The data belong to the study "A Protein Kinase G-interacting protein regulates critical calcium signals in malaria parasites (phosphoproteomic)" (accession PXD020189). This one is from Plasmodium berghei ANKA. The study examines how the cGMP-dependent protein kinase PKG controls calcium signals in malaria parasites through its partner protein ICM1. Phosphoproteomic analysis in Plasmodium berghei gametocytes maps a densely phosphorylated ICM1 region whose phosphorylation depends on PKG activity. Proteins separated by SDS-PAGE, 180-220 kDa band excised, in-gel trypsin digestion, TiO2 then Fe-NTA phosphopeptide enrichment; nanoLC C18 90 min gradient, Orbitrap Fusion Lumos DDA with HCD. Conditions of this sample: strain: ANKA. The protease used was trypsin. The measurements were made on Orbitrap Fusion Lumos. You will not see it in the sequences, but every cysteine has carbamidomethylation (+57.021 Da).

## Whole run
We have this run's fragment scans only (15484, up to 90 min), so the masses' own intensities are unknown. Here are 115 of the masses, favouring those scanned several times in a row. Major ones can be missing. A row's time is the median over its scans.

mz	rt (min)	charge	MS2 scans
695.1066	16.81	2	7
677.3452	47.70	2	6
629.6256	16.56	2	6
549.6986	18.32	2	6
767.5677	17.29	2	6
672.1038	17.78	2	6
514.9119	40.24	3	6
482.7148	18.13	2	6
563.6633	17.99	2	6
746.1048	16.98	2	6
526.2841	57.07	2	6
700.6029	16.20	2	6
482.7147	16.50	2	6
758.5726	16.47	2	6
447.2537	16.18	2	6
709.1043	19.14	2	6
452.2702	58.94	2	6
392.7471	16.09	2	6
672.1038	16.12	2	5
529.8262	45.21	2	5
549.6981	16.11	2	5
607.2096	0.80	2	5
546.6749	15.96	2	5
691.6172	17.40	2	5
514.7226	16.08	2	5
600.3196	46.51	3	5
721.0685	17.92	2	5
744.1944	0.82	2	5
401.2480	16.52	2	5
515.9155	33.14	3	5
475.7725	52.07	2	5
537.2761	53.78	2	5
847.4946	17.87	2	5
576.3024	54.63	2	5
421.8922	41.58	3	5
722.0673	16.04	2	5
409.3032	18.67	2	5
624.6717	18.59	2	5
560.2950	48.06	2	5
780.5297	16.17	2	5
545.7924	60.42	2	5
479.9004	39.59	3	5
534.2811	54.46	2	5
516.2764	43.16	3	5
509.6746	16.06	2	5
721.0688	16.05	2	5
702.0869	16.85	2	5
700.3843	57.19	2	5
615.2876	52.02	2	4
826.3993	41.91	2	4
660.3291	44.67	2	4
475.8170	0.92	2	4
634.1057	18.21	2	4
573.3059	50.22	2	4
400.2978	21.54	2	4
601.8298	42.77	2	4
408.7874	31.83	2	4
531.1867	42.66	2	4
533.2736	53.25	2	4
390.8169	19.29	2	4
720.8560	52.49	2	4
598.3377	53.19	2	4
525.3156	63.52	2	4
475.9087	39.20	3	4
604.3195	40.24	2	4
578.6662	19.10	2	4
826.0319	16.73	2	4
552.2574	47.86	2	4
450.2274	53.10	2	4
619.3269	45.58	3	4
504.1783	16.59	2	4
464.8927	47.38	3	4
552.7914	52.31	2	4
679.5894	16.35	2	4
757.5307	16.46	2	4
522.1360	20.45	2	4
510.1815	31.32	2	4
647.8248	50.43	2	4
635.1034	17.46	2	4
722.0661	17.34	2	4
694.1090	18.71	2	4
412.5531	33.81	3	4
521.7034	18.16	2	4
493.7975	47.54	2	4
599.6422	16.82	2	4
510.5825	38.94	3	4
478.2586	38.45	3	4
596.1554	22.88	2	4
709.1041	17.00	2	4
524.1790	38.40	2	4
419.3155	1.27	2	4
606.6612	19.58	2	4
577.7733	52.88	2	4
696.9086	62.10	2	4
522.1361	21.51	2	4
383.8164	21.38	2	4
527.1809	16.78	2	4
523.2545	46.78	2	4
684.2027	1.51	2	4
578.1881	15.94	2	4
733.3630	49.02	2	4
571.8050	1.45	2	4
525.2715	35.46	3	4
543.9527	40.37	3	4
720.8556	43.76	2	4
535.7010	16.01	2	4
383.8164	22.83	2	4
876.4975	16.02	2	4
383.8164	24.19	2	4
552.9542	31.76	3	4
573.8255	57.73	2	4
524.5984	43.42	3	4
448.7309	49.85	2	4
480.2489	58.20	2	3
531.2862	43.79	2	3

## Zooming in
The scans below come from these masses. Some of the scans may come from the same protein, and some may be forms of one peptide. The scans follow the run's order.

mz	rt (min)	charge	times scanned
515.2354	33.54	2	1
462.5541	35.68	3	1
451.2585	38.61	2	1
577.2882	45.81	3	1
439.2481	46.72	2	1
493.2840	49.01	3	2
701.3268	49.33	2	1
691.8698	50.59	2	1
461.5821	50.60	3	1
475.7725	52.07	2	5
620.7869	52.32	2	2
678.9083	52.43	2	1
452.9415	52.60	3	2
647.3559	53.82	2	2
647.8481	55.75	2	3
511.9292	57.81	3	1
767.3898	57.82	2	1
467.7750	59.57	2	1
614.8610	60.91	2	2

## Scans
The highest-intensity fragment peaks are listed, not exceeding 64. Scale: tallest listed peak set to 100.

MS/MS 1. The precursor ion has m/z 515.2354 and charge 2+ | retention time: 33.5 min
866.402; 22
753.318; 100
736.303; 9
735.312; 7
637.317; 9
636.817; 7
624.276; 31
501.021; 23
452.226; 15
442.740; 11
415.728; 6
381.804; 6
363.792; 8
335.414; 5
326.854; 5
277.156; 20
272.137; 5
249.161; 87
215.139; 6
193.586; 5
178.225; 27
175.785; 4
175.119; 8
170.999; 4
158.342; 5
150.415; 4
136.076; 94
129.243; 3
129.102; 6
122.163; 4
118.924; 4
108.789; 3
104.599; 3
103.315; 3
Peptide call: YLEGDNYR, probability 99%
Protein: ATP-dependent 6-phosphofructokinase, putative (PBANKA_0919900, A0A509AK36)
Matched peaks: {"y1 +R": 175.119, "y3 +NY": 452.226, "y5 +GD": 624.276, "y6 +E": 753.318, "y7 +L": 866.402, "b2 +YL": 277.156, "y6-H2O": 735.312, "a2": 249.161, "imm Y": 136.076}

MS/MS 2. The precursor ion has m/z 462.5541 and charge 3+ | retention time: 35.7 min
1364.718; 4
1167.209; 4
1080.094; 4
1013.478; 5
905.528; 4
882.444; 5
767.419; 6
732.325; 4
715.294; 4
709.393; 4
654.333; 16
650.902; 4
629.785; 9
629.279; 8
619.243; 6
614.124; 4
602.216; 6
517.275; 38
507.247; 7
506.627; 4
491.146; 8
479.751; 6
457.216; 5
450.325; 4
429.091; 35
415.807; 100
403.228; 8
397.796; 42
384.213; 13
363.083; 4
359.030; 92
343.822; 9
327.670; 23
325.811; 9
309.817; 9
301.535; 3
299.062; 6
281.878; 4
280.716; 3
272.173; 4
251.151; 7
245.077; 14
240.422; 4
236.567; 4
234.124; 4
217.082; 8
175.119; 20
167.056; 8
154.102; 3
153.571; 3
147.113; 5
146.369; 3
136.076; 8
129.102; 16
Peptide call: KDEMDIHNLDR, probability 99%
Protein: ATP-dependent 6-phosphofructokinase, putative (PBANKA_0919900, A0A509AK36)
Matched peaks: {"y1 +R": 175.119, "y3 +LD": 403.228, "y4 +N": 517.275, "y5 +H": 654.333, "y5++": 327.670, "y6 +I": 767.419, "y6++": 384.213, "y7 +D": 882.444, "y8 +M": 1013.478, "y8++": 507.247, "y10++ +DE": 629.279, "b5": 619.243, "b6 +I": 732.325, "b5-NH3": 602.216, "b6-NH3": 715.294, "int(DEMD)": 491.146, "y10++ iso1": 629.785}

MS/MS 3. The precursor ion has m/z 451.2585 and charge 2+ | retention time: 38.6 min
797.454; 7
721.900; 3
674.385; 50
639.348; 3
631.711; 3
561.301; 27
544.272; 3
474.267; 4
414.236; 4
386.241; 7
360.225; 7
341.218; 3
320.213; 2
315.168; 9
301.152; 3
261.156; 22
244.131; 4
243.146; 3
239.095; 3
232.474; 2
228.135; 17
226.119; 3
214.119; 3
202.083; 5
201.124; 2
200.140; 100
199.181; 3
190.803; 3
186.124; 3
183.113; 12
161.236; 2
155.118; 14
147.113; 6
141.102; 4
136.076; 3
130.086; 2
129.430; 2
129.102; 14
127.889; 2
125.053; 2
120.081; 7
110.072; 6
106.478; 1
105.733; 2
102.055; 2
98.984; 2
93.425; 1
Peptide call: NILSNVNK, probability 99%
Protein: ATP-dependent 6-phosphofructokinase, putative (PBANKA_0919900, A0A509AK36)
Matched peaks: {"y1 +K": 147.113, "y2 +N": 261.156, "y3 +V": 360.225, "y4 +N": 474.267, "y5 +S": 561.301, "y6 +L": 674.385, "b2 +NI": 228.135, "b3 +L": 341.218, "y1-H2O": 129.102, "y1-NH3": 130.086, "y2-H2O": 243.146, "y2-NH3": 244.131, "y5-NH3": 544.272, "a2": 200.140, "int(LS-H2O)": 183.113, "int(NV-CO)": 186.124, "int(LS)": 201.124, "int(SN)": 202.083, "int(NV)": 214.119, "int(SNV)": 301.152, "int(LSN)": 315.168, "int(LSNV)": 414.236}

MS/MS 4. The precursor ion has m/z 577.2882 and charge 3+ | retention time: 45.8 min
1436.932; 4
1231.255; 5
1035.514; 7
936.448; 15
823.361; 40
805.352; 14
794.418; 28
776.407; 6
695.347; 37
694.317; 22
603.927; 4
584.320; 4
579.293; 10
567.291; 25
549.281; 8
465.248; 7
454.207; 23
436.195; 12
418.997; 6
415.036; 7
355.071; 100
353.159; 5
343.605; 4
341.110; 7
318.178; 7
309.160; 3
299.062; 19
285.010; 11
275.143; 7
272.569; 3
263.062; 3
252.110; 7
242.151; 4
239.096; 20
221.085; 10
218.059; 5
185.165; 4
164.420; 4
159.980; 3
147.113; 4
Peptide call: HNTTIQVIEN(+0.98)NFGNK, probability 95%
Protein: ATP-dependent 6-phosphofructokinase, putative (PBANKA_0919900, A0A509AK36)
Matched peaks: {"y1 +K": 147.113, "y3 +GN": 318.178, "y4 +F": 465.248, "y5 +N": 579.293, "y6 +N(+0.98)": 694.317, "y7 +E": 823.361, "y8 +I": 936.448, "y9 +V": 1035.514, "b2 +HN": 252.110, "b3 +T": 353.159, "b4 +T": 454.207, "b5 +I": 567.291, "b6 +Q": 695.347, "b7 +V": 794.418, "y7-H2O": 805.352, "b4-H2O": 436.195, "b5-H2O": 549.281, "b5-H2O++": 275.143, "b7-H2O": 776.407, "int(IQ)": 242.151}

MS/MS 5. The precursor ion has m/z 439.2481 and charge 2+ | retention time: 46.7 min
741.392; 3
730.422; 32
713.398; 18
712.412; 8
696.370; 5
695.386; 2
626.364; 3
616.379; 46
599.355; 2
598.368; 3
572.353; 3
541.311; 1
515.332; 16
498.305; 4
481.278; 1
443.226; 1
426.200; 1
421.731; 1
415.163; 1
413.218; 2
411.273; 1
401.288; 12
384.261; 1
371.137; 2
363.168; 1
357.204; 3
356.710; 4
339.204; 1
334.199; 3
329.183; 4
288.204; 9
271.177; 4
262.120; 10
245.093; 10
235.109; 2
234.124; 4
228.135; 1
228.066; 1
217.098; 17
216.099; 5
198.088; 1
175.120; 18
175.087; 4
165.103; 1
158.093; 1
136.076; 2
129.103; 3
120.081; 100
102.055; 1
Peptide call: FNTNLIR, probability 99%
Protein: ATP-dependent 6-phosphofructokinase, putative (PBANKA_0919900, A0A509AK36)
Matched peaks: {"y1 +R": 175.120, "y2 +I": 288.204, "y3 +L": 401.288, "y4 +N": 515.332, "y5 +T": 616.379, "y6 +N": 730.422, "b2 +FN": 262.120, "b3 +T": 363.168, "y1-NH3": 158.093, "y2-NH3": 271.177, "y3-NH3": 384.261, "y4-NH3": 498.305, "y5-H2O": 598.368, "y5-NH3": 599.355, "y6-H2O": 712.412, "y6-NH3": 713.398, "y6-H2O++": 356.710, "y6-NH3++": 357.204, "b2-NH3": 245.093, "a2": 234.124, "int(NT-H2O)": 198.088, "int(NT)": 216.099, "int(NL)": 228.135, "int(TNL)": 329.183, "int(NTNL)": 443.226, "imm F": 120.081}

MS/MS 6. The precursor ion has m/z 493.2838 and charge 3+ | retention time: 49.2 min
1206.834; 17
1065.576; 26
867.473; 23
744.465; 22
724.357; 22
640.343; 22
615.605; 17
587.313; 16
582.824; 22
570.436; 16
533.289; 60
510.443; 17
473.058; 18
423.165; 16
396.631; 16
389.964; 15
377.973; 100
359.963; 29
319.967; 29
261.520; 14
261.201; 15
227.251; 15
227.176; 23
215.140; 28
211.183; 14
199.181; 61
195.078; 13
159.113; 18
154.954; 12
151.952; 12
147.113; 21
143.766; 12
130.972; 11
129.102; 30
Peptide call: IISVPTNIHNEIK, probability 99%
Protein: ATP-dependent 6-phosphofructokinase, putative (PBANKA_0919900, A0A509AK36)
Matched peaks: {"y1 +K": 147.113, "y5": 640.343, "y7 +NI": 867.473, "y9 +PT": 1065.576, "y9++": 533.289, "y10++ +V": 582.824, "b2 +II": 227.176, "y1-H2O": 129.102, "a2": 199.181}

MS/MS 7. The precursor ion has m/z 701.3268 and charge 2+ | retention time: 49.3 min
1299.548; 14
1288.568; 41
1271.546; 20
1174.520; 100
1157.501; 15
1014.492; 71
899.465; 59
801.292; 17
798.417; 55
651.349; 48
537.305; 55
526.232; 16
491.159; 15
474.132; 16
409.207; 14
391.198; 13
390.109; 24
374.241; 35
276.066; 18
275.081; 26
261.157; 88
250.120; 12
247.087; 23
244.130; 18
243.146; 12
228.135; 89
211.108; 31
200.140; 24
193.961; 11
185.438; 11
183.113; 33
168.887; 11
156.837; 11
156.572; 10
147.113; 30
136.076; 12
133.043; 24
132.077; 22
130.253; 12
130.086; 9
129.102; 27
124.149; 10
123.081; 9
Peptide call: INCDTFNYINK, probability 99%
Protein: ATP-dependent 6-phosphofructokinase, putative (PBANKA_0919900, A0A509AK36)
Matched peaks: {"y1 +K": 147.113, "y2 +N": 261.157, "y3 +I": 374.241, "y4 +Y": 537.305, "y5 +N": 651.349, "y6 +F": 798.417, "y7 +T": 899.465, "y8 +D": 1014.492, "y9 +C": 1174.520, "y10 +N": 1288.568, "b2 +IN": 228.135, "y1-H2O": 129.102, "y1-NH3": 130.086, "y2-H2O": 243.146, "y2-NH3": 244.130, "y6-NH3++": 391.198, "y9-NH3": 1157.501, "y10-NH3": 1271.546, "b2-NH3": 211.108, "a2": 200.140, "int(NC-CO)": 247.087, "int(NC)": 275.081, "int(CD)": 276.066, "int(NCD)": 390.109, "int(NCDT)": 491.159, "int(TFNY)": 526.232, "imm C(cam)": 133.043, "imm Y": 136.076}

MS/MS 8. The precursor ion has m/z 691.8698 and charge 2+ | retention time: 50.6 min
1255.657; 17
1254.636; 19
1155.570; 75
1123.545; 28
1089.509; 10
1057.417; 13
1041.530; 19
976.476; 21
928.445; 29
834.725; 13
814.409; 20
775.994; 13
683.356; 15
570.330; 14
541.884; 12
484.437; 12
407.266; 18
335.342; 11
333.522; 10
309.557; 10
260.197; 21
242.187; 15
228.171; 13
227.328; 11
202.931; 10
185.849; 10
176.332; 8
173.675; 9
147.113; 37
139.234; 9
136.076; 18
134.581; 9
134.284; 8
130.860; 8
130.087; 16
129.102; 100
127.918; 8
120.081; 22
Peptide call: KVNLNDEYFLK, probability 99%
Protein: ATP-dependent 6-phosphofructokinase, putative (PBANKA_0919900, A0A509AK36)
Matched peaks: {"y1 +K": 147.113, "y2 +L": 260.197, "y3 +F": 407.266, "y4 +Y": 570.330, "y7 +NDE": 928.445, "y8 +L": 1041.530, "y9 +N": 1155.570, "y10 +V": 1254.636, "b2 +KV": 228.171, "b8": 976.476, "b9 +F": 1123.545, "y1-H2O": 129.102, "y1-NH3": 130.087, "y2-H2O": 242.187, "precursor-NH3++": 683.356, "imm F": 120.081, "imm Y": 136.076}

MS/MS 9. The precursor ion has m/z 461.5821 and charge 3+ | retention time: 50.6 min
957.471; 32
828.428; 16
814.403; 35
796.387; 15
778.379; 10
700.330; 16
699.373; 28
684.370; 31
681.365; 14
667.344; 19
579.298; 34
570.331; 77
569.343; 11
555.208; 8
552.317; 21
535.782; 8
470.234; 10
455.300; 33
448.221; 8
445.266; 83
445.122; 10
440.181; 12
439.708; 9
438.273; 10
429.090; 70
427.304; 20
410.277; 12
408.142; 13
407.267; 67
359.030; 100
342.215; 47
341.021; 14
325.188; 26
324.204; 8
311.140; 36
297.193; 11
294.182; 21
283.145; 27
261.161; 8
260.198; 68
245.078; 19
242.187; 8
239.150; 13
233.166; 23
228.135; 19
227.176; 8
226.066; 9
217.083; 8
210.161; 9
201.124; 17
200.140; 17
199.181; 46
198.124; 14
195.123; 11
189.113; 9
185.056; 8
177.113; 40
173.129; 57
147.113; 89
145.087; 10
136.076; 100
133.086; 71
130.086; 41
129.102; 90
Same neutral mass as scan 8, in a different charge state and at about the same time. The peaks in common include that scan's y1, y2, y3 and y4.
Peptide call: KVNLNDEYFLK, probability 99%
Protein: ATP-dependent 6-phosphofructokinase, putative (PBANKA_0919900, A0A509AK36)
Matched peaks: {"y1 +K": 147.113, "y2 +L": 260.198, "y3 +F": 407.267, "y4 +Y": 570.331, "y5 +E": 699.373, "y6 +D": 814.403, "b3 +KVN": 342.215, "b4 +L": 455.300, "b5 +N": 569.343, "b6 +D": 684.370, "y1-H2O": 129.102, "y1-NH3": 130.086, "y2-H2O": 242.187, "y5-H2O": 681.365, "b2-H2O": 210.161, "b3-H2O": 324.204, "b3-NH3": 325.188, "b4-NH3": 438.273, "b5-NH3": 552.317, "b6-NH3": 667.344, "b7-NH3": 796.387, "a4": 427.304, "int(NL-CO)": 200.140, "int(DE-CO)": 217.083, "int(NL)": 228.135, "int(FL-CO)": 233.166, "int(DE)": 245.078, "int(FL)": 261.161, "int(YF-CO)": 283.145, "int(YF)": 311.140, "int(DEY)": 408.142, "int(EYF)": 440.181, "int(DEYF)": 555.208, "imm Y": 136.076}

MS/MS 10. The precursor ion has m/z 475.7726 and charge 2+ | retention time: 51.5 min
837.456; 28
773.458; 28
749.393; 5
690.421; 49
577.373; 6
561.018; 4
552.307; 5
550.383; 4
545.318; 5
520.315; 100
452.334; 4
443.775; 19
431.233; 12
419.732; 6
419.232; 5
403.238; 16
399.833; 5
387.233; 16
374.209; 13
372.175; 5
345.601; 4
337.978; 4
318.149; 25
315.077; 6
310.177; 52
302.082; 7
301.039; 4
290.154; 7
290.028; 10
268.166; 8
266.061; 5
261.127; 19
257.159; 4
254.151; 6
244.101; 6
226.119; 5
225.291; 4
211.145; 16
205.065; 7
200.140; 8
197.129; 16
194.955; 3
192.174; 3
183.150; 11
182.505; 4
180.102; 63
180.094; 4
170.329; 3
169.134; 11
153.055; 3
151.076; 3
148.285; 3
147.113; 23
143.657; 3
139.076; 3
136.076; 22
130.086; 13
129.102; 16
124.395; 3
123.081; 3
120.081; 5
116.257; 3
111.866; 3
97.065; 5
Peptide call: IM(+15.99)GIPIYK, probability 99%
Protein: ATP-dependent 6-phosphofructokinase, putative (PBANKA_0919900, A0A509AK36)
Matched peaks: {"y1 +K": 147.113, "y2 +Y": 310.177, "y4 +PI": 520.315, "y6 +GI": 690.421, "y7 +M(+15.99)": 837.456, "y7++": 419.232, "b2 +IM(+15.99)": 261.127, "b3 +G": 318.149, "b4 +I": 431.233, "y1-H2O": 129.102, "y1-NH3": 130.086, "y7-CH4SO": 773.458, "y7-CH4SO++": 387.233, "b2-CH4SO": 197.129, "b3-CH4SO": 254.151, "b6-CH4SO": 577.373, "a3": 290.154, "a4": 403.238, "precursor-CH4SO++": 443.775, "int(IP-CO)": 183.150, "int(M(+15.99)G)": 205.065, "int(IP)": 211.145, "int(GIP)": 268.166, "int(PIY)": 374.209, "imm Y": 136.076}

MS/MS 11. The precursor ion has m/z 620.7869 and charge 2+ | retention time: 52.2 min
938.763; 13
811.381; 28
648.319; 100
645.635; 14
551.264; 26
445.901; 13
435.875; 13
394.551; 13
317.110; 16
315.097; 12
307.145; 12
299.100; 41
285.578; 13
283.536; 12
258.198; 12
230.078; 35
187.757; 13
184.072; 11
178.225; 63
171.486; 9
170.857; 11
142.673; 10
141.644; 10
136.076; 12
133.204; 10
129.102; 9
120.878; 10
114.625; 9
Peptide call: NDSIYPPFCK, probability 99%
Protein: ATP-dependent 6-phosphofructokinase, putative (PBANKA_0919900, A0A509AK36)
Matched peaks: {"y2 +CK": 307.145, "y4 +PF": 551.264, "y5 +P": 648.319, "y6 +Y": 811.381, "b2 +ND": 230.078, "b3 +S": 317.110, "y1-H2O": 129.102, "b3-H2O": 299.100, "imm Y": 136.076}

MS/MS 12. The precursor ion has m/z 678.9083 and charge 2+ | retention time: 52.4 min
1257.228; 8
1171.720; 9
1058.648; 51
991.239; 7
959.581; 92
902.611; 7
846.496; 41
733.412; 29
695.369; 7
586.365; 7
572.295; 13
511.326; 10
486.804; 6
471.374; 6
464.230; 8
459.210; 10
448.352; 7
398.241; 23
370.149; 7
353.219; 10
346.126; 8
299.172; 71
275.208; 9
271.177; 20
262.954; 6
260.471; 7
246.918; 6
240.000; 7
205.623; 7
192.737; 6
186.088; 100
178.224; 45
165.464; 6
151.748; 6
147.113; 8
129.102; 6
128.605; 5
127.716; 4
Peptide call: ANIVLISEEIKK, probability 99%
Protein: ATP-dependent 6-phosphofructokinase, putative (PBANKA_0919900, A0A509AK36)
Matched peaks: {"y1 +K": 147.113, "y2 +K": 275.208, "y6": 733.412, "y7 +I": 846.496, "y8 +L": 959.581, "y9 +V": 1058.648, "y10++ +I": 586.365, "b2 +AN": 186.088, "b3 +I": 299.172, "b4 +V": 398.241, "b5 +L": 511.326, "y1-H2O": 129.102, "a3": 271.177, "int(SEE)": 346.126, "int(ISEE)": 459.210}

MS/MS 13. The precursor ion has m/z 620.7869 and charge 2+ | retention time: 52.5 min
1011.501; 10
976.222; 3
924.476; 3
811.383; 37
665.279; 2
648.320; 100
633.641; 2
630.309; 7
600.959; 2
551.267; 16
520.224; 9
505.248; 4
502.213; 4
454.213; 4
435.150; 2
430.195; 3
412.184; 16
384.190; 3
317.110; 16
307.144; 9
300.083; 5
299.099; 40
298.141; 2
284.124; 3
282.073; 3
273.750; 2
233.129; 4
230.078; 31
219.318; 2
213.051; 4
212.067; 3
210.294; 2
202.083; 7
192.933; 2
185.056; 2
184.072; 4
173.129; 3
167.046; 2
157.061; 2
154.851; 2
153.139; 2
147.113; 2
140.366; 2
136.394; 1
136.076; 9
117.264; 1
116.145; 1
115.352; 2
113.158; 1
Same precursor as scan 11 and at about the same time. Shared peaks include that scan's b2, b3, y2, y4, y5 and y6.
Peptide call: NDSIYPPFCK, probability 99%
Protein: ATP-dependent 6-phosphofructokinase, putative (PBANKA_0919900, A0A509AK36)
Matched peaks: {"y1 +K": 147.113, "y2 +C": 307.144, "y3 +F": 454.213, "y4 +P": 551.267, "y5 +P": 648.320, "y6 +Y": 811.383, "y7 +I": 924.476, "y8 +S": 1011.501, "b2 +ND": 230.078, "b3 +S": 317.110, "b4 +I": 430.195, "b2-H2O": 212.067, "b2-NH3": 213.051, "b3-H2O": 299.099, "b3-NH3": 300.083, "b4-H2O": 412.184, "a2": 202.083, "int(PPFC)": 502.213, "int(YPPF)": 505.248, "imm Y": 136.076}

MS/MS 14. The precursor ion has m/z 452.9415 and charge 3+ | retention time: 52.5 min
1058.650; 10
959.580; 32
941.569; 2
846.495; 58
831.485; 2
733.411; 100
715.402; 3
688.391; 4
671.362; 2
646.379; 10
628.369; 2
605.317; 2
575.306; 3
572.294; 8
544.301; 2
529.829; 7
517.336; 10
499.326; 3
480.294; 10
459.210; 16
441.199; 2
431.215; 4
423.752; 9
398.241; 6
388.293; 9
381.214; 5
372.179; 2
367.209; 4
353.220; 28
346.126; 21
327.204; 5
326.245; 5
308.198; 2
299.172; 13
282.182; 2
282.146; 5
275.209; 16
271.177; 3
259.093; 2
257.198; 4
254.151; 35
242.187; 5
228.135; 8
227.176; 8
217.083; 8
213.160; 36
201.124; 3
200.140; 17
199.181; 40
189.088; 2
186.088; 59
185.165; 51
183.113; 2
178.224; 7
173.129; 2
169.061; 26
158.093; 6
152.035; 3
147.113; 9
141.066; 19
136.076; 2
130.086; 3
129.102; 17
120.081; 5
The same neutral mass as scan 12, at another charge and at about the same time. Shared peaks include scan 12's b3, b4, y1, y2, y6, y7, y8 and y9.
Peptide call: ANIVLISEEIKK, probability 99%
Protein: ATP-dependent 6-phosphofructokinase, putative (PBANKA_0919900, A0A509AK36)
Matched peaks: {"y1 +K": 147.113, "y2 +K": 275.209, "y3 +I": 388.293, "y4 +E": 517.336, "y5 +E": 646.379, "y6 +S": 733.411, "y6++": 367.209, "y7 +I": 846.495, "y7++": 423.752, "y8 +L": 959.580, "y8++": 480.294, "y9 +V": 1058.650, "y9++": 529.829, "b2 +AN": 186.088, "b3 +I": 299.172, "b4 +V": 398.241, "y1-H2O": 129.102, "y1-NH3": 130.086, "y2-H2O": 257.198, "y4-H2O": 499.326, "y5-H2O": 628.369, "y6-H2O": 715.402, "y8-H2O": 941.569, "b2-NH3": 169.061, "b3-NH3": 282.146, "b4-NH3": 381.214, "a2": 158.093, "a3": 271.177, "int(IS-CO)": 173.129, "int(IS-H2O)": 183.113, "int(IV-CO)": 185.165, "int(SE-CO)": 189.088, "int(LI-CO)": 199.181, "int(NI-CO)": 200.140, "int(IS)": 201.124, "int(IV)": 213.160, "int(SE)": 217.083, "int(LI)": 227.176, "int(NI)": 228.135, "int(IK)": 242.187, "int(EE)": 259.093, "int(IVL)": 326.245, "int(NIV)": 327.204, "int(SEE)": 346.126, "int(EEI)": 372.179, "int(ISEE)": 459.210}

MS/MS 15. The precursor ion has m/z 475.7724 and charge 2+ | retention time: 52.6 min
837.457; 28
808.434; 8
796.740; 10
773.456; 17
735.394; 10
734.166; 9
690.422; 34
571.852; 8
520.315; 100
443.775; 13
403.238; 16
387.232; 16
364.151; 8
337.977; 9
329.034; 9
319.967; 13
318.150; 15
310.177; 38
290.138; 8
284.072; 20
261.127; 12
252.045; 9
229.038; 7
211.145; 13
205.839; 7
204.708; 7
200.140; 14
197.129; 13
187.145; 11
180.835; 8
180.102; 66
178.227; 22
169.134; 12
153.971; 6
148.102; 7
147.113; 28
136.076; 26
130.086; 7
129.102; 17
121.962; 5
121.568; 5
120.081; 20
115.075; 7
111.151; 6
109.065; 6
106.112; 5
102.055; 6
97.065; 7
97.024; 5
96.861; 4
Same precursor as scan 10. Shared peaks include that scan's b2, b3, y1, y2, y4, y6 and y7.
Peptide call: IM(+15.99)GIPIYK, probability 99%
Protein: ATP-dependent 6-phosphofructokinase, putative (PBANKA_0919900, A0A509AK36)
Matched peaks: {"y1 +K": 147.113, "y2 +Y": 310.177, "y4 +PI": 520.315, "y6 +GI": 690.422, "y7 +M(+15.99)": 837.457, "b2 +IM(+15.99)": 261.127, "b3 +G": 318.150, "y1-H2O": 129.102, "y1-NH3": 130.086, "y7-CH4SO": 773.456, "b2-CH4SO": 197.129, "precursor-CH4SO++": 443.775, "imm Y": 136.076}

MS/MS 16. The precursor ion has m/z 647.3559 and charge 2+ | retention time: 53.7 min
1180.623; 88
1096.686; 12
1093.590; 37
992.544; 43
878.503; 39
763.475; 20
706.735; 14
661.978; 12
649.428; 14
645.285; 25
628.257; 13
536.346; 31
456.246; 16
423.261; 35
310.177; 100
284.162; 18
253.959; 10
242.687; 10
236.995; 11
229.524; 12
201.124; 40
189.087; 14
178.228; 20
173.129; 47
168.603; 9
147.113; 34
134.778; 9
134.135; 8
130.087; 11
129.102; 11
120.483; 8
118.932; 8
Peptide call: ISTNDNILIYK, probability 99%
Protein: ATP-dependent 6-phosphofructokinase, putative (PBANKA_0919900, A0A509AK36)
Matched peaks: {"y1 +K": 147.113, "y2 +Y": 310.177, "y3 +I": 423.261, "y4 +L": 536.346, "y5 +I": 649.428, "y6 +N": 763.475, "y7 +D": 878.503, "y8 +N": 992.544, "y9 +T": 1093.590, "y10 +S": 1180.623, "b2 +IS": 201.124, "b6": 645.285, "y1-H2O": 129.102, "y1-NH3": 130.087, "b3-H2O": 284.162, "b6-NH3": 628.257, "a2": 173.129, "int(ST)": 189.087, "int(DNIL)": 456.246}

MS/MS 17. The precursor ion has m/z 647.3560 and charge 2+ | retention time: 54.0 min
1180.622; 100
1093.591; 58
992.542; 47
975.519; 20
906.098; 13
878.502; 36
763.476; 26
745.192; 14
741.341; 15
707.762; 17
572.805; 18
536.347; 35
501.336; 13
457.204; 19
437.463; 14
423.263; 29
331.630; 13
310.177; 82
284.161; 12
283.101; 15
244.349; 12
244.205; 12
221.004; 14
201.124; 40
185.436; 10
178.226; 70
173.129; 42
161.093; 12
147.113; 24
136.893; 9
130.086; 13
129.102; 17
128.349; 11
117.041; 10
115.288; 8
The same precursor as scan 16 and at about the same time. The peaks in common include that scan's y2, y3, y4, y6, y7, y8, y9 and y10.
Peptide call: ISTNDNILIYK, probability 99%
Protein: ATP-dependent 6-phosphofructokinase, putative (PBANKA_0919900, A0A509AK36)
Matched peaks: {"y1 +K": 147.113, "y2 +Y": 310.177, "y3 +I": 423.263, "y4 +L": 536.347, "y6 +NI": 763.476, "y7 +D": 878.502, "y8 +N": 992.542, "y9 +T": 1093.591, "y10 +S": 1180.622, "b2 +IS": 201.124, "y1-H2O": 129.102, "y1-NH3": 130.086, "y8-NH3": 975.519, "b3-H2O": 284.161, "b7-NH3": 741.341, "a2": 173.129, "int(NDNI)": 457.204}

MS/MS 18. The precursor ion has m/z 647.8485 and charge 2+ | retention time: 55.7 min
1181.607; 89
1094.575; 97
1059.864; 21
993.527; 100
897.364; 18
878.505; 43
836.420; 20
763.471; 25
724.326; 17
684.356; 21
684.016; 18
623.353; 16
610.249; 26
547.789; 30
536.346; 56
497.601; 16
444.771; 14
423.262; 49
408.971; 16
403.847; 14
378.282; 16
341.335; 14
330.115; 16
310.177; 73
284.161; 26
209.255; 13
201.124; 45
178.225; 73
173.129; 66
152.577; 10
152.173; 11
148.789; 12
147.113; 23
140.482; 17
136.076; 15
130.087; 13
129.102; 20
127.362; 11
Relative to scan 17, the neutral mass is about 0.98 Da heavier. Shared peaks include scan 17's b2, y1, y2, y3, y4, y6 and y7. Shifted by that mass: scan 17's y8 to 993.527, y9 to 1094.575, y10 to 1181.607.
Peptide call: ISTN(+0.98)DNILIYK, probability 99%
Protein: ATP-dependent 6-phosphofructokinase, putative (PBANKA_0919900, A0A509AK36)
Matched peaks: {"y1 +K": 147.113, "y2 +Y": 310.177, "y3 +I": 423.262, "y4 +L": 536.346, "y6 +NI": 763.471, "y7 +D": 878.505, "y8 +N(+0.98)": 993.527, "y9 +T": 1094.575, "y9++": 547.789, "y10 +S": 1181.607, "b2 +IS": 201.124, "y1-H2O": 129.102, "y1-NH3": 130.087, "b3-H2O": 284.161, "a2": 173.129, "imm Y": 136.076}

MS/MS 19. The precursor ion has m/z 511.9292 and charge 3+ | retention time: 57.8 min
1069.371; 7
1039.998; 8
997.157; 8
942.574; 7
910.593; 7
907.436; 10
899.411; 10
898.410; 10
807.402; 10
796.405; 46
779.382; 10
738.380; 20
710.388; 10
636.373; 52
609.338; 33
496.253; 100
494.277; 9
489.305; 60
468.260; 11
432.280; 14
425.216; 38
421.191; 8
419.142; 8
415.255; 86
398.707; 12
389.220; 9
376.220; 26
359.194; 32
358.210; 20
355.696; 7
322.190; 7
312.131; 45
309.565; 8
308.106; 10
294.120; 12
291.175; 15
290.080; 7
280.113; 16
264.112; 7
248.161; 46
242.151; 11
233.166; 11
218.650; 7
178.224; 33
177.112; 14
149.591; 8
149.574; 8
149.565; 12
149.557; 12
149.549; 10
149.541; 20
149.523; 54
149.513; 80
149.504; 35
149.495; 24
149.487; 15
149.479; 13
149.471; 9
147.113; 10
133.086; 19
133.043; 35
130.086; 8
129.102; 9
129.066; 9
Peptide call: SSHIALECFLQTK, probability 99%
Protein: ATP-dependent 6-phosphofructokinase, putative (PBANKA_0919900, A0A509AK36)
Matched peaks: {"y1 +K": 147.113, "y2 +T": 248.161, "y3 +Q": 376.220, "y4 +L": 489.305, "y5 +F": 636.373, "y6 +C": 796.405, "y6++": 398.707, "b3 +SSH": 312.131, "b4 +I": 425.216, "b5 +A": 496.253, "b6 +L": 609.338, "b7 +E": 738.380, "b8 +C": 898.410, "y1-H2O": 129.102, "y1-NH3": 130.086, "y3-H2O": 358.210, "y3-NH3": 359.194, "y6-NH3": 779.382, "y7-H2O": 907.436, "b3-H2O": 294.120, "a5": 468.260, "a7": 710.388, "int(LQ)": 242.151, "int(CF-CO)": 280.113, "int(EC)": 290.080, "int(CF)": 308.106, "int(HIA)": 322.190, "int(FLQ)": 389.220, "int(CFL)": 421.191, "imm C(cam)": 133.043, "b8 iso1": 899.411}

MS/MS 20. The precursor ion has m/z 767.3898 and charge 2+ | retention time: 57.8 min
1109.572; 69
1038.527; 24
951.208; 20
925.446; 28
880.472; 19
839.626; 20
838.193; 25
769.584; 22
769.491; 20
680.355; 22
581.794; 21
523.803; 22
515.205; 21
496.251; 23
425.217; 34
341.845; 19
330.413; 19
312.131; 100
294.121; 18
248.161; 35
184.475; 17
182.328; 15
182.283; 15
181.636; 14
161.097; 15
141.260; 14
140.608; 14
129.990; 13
Same neutral mass as scan 19, in a different charge state and at about the same time. The peaks in common include that scan's b3, b4, b5 and y2.
Peptide call: SSHIALECFLQTK, probability 99%
Protein: ATP-dependent 6-phosphofructokinase, putative (PBANKA_0919900, A0A509AK36)
Matched peaks: {"y2 +TK": 248.161, "y7": 925.446, "y8 +L": 1038.527, "y9 +A": 1109.572, "y11++ +HI": 680.355, "b3 +SSH": 312.131, "b4 +I": 425.217, "b5 +A": 496.251, "b3-H2O": 294.121}

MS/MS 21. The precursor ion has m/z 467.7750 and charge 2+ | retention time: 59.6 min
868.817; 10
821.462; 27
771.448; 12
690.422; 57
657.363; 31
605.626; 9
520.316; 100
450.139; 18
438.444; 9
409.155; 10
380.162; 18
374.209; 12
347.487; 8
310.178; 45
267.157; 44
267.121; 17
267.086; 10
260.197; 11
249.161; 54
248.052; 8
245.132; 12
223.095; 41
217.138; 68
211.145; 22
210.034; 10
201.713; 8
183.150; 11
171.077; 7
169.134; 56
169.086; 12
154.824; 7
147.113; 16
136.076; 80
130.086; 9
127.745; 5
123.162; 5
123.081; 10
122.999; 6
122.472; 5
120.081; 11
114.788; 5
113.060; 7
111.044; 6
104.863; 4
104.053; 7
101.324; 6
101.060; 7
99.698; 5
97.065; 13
Against scan 15, the neutral mass is about 15.99 Da lighter. The peaks in common include scan 15's y1, y2, y4 and y6. Shifted by that mass: scan 15's b2 to 245.132, y7 to 821.462.
Peptide call: IMGIPIYK, probability 95%
Protein: ATP-dependent 6-phosphofructokinase, putative (PBANKA_0919900, A0A509AK36)
Matched peaks: {"y1 +K": 147.113, "y2 +Y": 310.178, "y4 +PI": 520.316, "y6 +GI": 690.422, "y7 +M": 821.462, "b2 +IM": 245.132, "y1-NH3": 130.086, "a2": 217.138, "int(IP-CO)": 183.150, "int(IP)": 211.145, "int(PIY)": 374.209, "imm M": 104.053, "imm Y": 136.076}

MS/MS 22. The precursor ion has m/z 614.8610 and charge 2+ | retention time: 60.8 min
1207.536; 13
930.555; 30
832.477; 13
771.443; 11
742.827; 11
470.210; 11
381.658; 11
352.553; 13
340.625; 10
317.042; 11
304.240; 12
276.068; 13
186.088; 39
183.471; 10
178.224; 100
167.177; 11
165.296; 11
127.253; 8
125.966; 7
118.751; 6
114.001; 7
Peptide call: ANIVLISEEIK, probability 60%
Protein: ATP-dependent 6-phosphofructokinase, putative (PBANKA_0919900, A0A509AK36), if the peptide is right
Matched peaks: {"y8": 930.555, "b2 +AN": 186.088}

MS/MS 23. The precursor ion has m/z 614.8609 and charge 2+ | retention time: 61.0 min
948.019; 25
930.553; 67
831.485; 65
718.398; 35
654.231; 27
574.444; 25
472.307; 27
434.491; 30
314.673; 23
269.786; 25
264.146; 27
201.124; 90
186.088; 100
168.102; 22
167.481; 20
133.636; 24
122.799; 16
Relative to scan 12, this peptide measures about 128.09 Da lighter. The peaks in common include that scan's b2. Moved by the same mass: scan 12's y7 to 718.398 (y6 here), y8 to 831.485 (y7 here), y9 to 930.553 (y8 here).
Peptide call: ANIVLISEEIK, probability 90%
Protein: ATP-dependent 6-phosphofructokinase, putative (PBANKA_0919900, A0A509AK36)
Matched peaks: {"y6": 718.398, "y7 +L": 831.485, "y8 +V": 930.553, "b2 +AN": 186.088, "int(IS)": 201.124}

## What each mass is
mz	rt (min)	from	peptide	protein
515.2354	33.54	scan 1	YLEGDNYR	ATP-dependent 6-phosphofructokinase, putative (A0A509AK36)
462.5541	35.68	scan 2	KDEMDIHNLDR	ATP-dependent 6-phosphofructokinase, putative (A0A509AK36)
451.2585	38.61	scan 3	NILSNVNK	ATP-dependent 6-phosphofructokinase, putative (A0A509AK36)
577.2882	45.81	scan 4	HNTTIQVIEN(+0.98)NFGNK	ATP-dependent 6-phosphofructokinase, putative (A0A509AK36)
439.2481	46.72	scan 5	FNTNLIR	ATP-dependent 6-phosphofructokinase, putative (A0A509AK36)
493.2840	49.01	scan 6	IISVPTNIHNEIK	ATP-dependent 6-phosphofructokinase, putative (A0A509AK36)
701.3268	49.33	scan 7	INCDTFNYINK	ATP-dependent 6-phosphofructokinase, putative (A0A509AK36)
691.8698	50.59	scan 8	KVNLNDEYFLK	ATP-dependent 6-phosphofructokinase, putative (A0A509AK36)
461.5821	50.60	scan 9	KVNLNDEYFLK	ATP-dependent 6-phosphofructokinase, putative (A0A509AK36)
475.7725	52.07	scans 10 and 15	IM(+15.99)GIPIYK	ATP-dependent 6-phosphofructokinase, putative (A0A509AK36)
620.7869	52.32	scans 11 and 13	NDSIYPPFCK	ATP-dependent 6-phosphofructokinase, putative (A0A509AK36)
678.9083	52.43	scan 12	ANIVLISEEIKK	ATP-dependent 6-phosphofructokinase, putative (A0A509AK36)
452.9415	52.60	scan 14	ANIVLISEEIKK	ATP-dependent 6-phosphofructokinase, putative (A0A509AK36)
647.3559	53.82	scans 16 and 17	ISTNDNILIYK	ATP-dependent 6-phosphofructokinase, putative (A0A509AK36)
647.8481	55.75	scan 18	ISTN(+0.98)DNILIYK	ATP-dependent 6-phosphofructokinase, putative (A0A509AK36)
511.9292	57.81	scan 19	SSHIALECFLQTK	ATP-dependent 6-phosphofructokinase, putative (A0A509AK36)
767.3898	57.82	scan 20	SSHIALECFLQTK	ATP-dependent 6-phosphofructokinase, putative (A0A509AK36)
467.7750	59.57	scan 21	IMGIPIYK	ATP-dependent 6-phosphofructokinase, putative (A0A509AK36)
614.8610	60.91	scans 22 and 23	ANIVLISEEIK	ATP-dependent 6-phosphofructokinase, putative (A0A509AK36)

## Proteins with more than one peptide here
- Scans 1, 2, 3, 4, 5, 6, 7, 8, 9, 10, 11, 12, 13, 14, 15, 16, 17, 18, 19, 20, 21 and 23: 14 peptides of ATP-dependent 6-phosphofructokinase, putative (PBANKA_0919900, A0A509AK36). These scans cover residues 317-329, 374-398, 600-607, 610-617, 653-663, 671-678, 706-716, 744-754, 785-817 and 854-863 of its 1377 residues. Scan 22 may belong here too.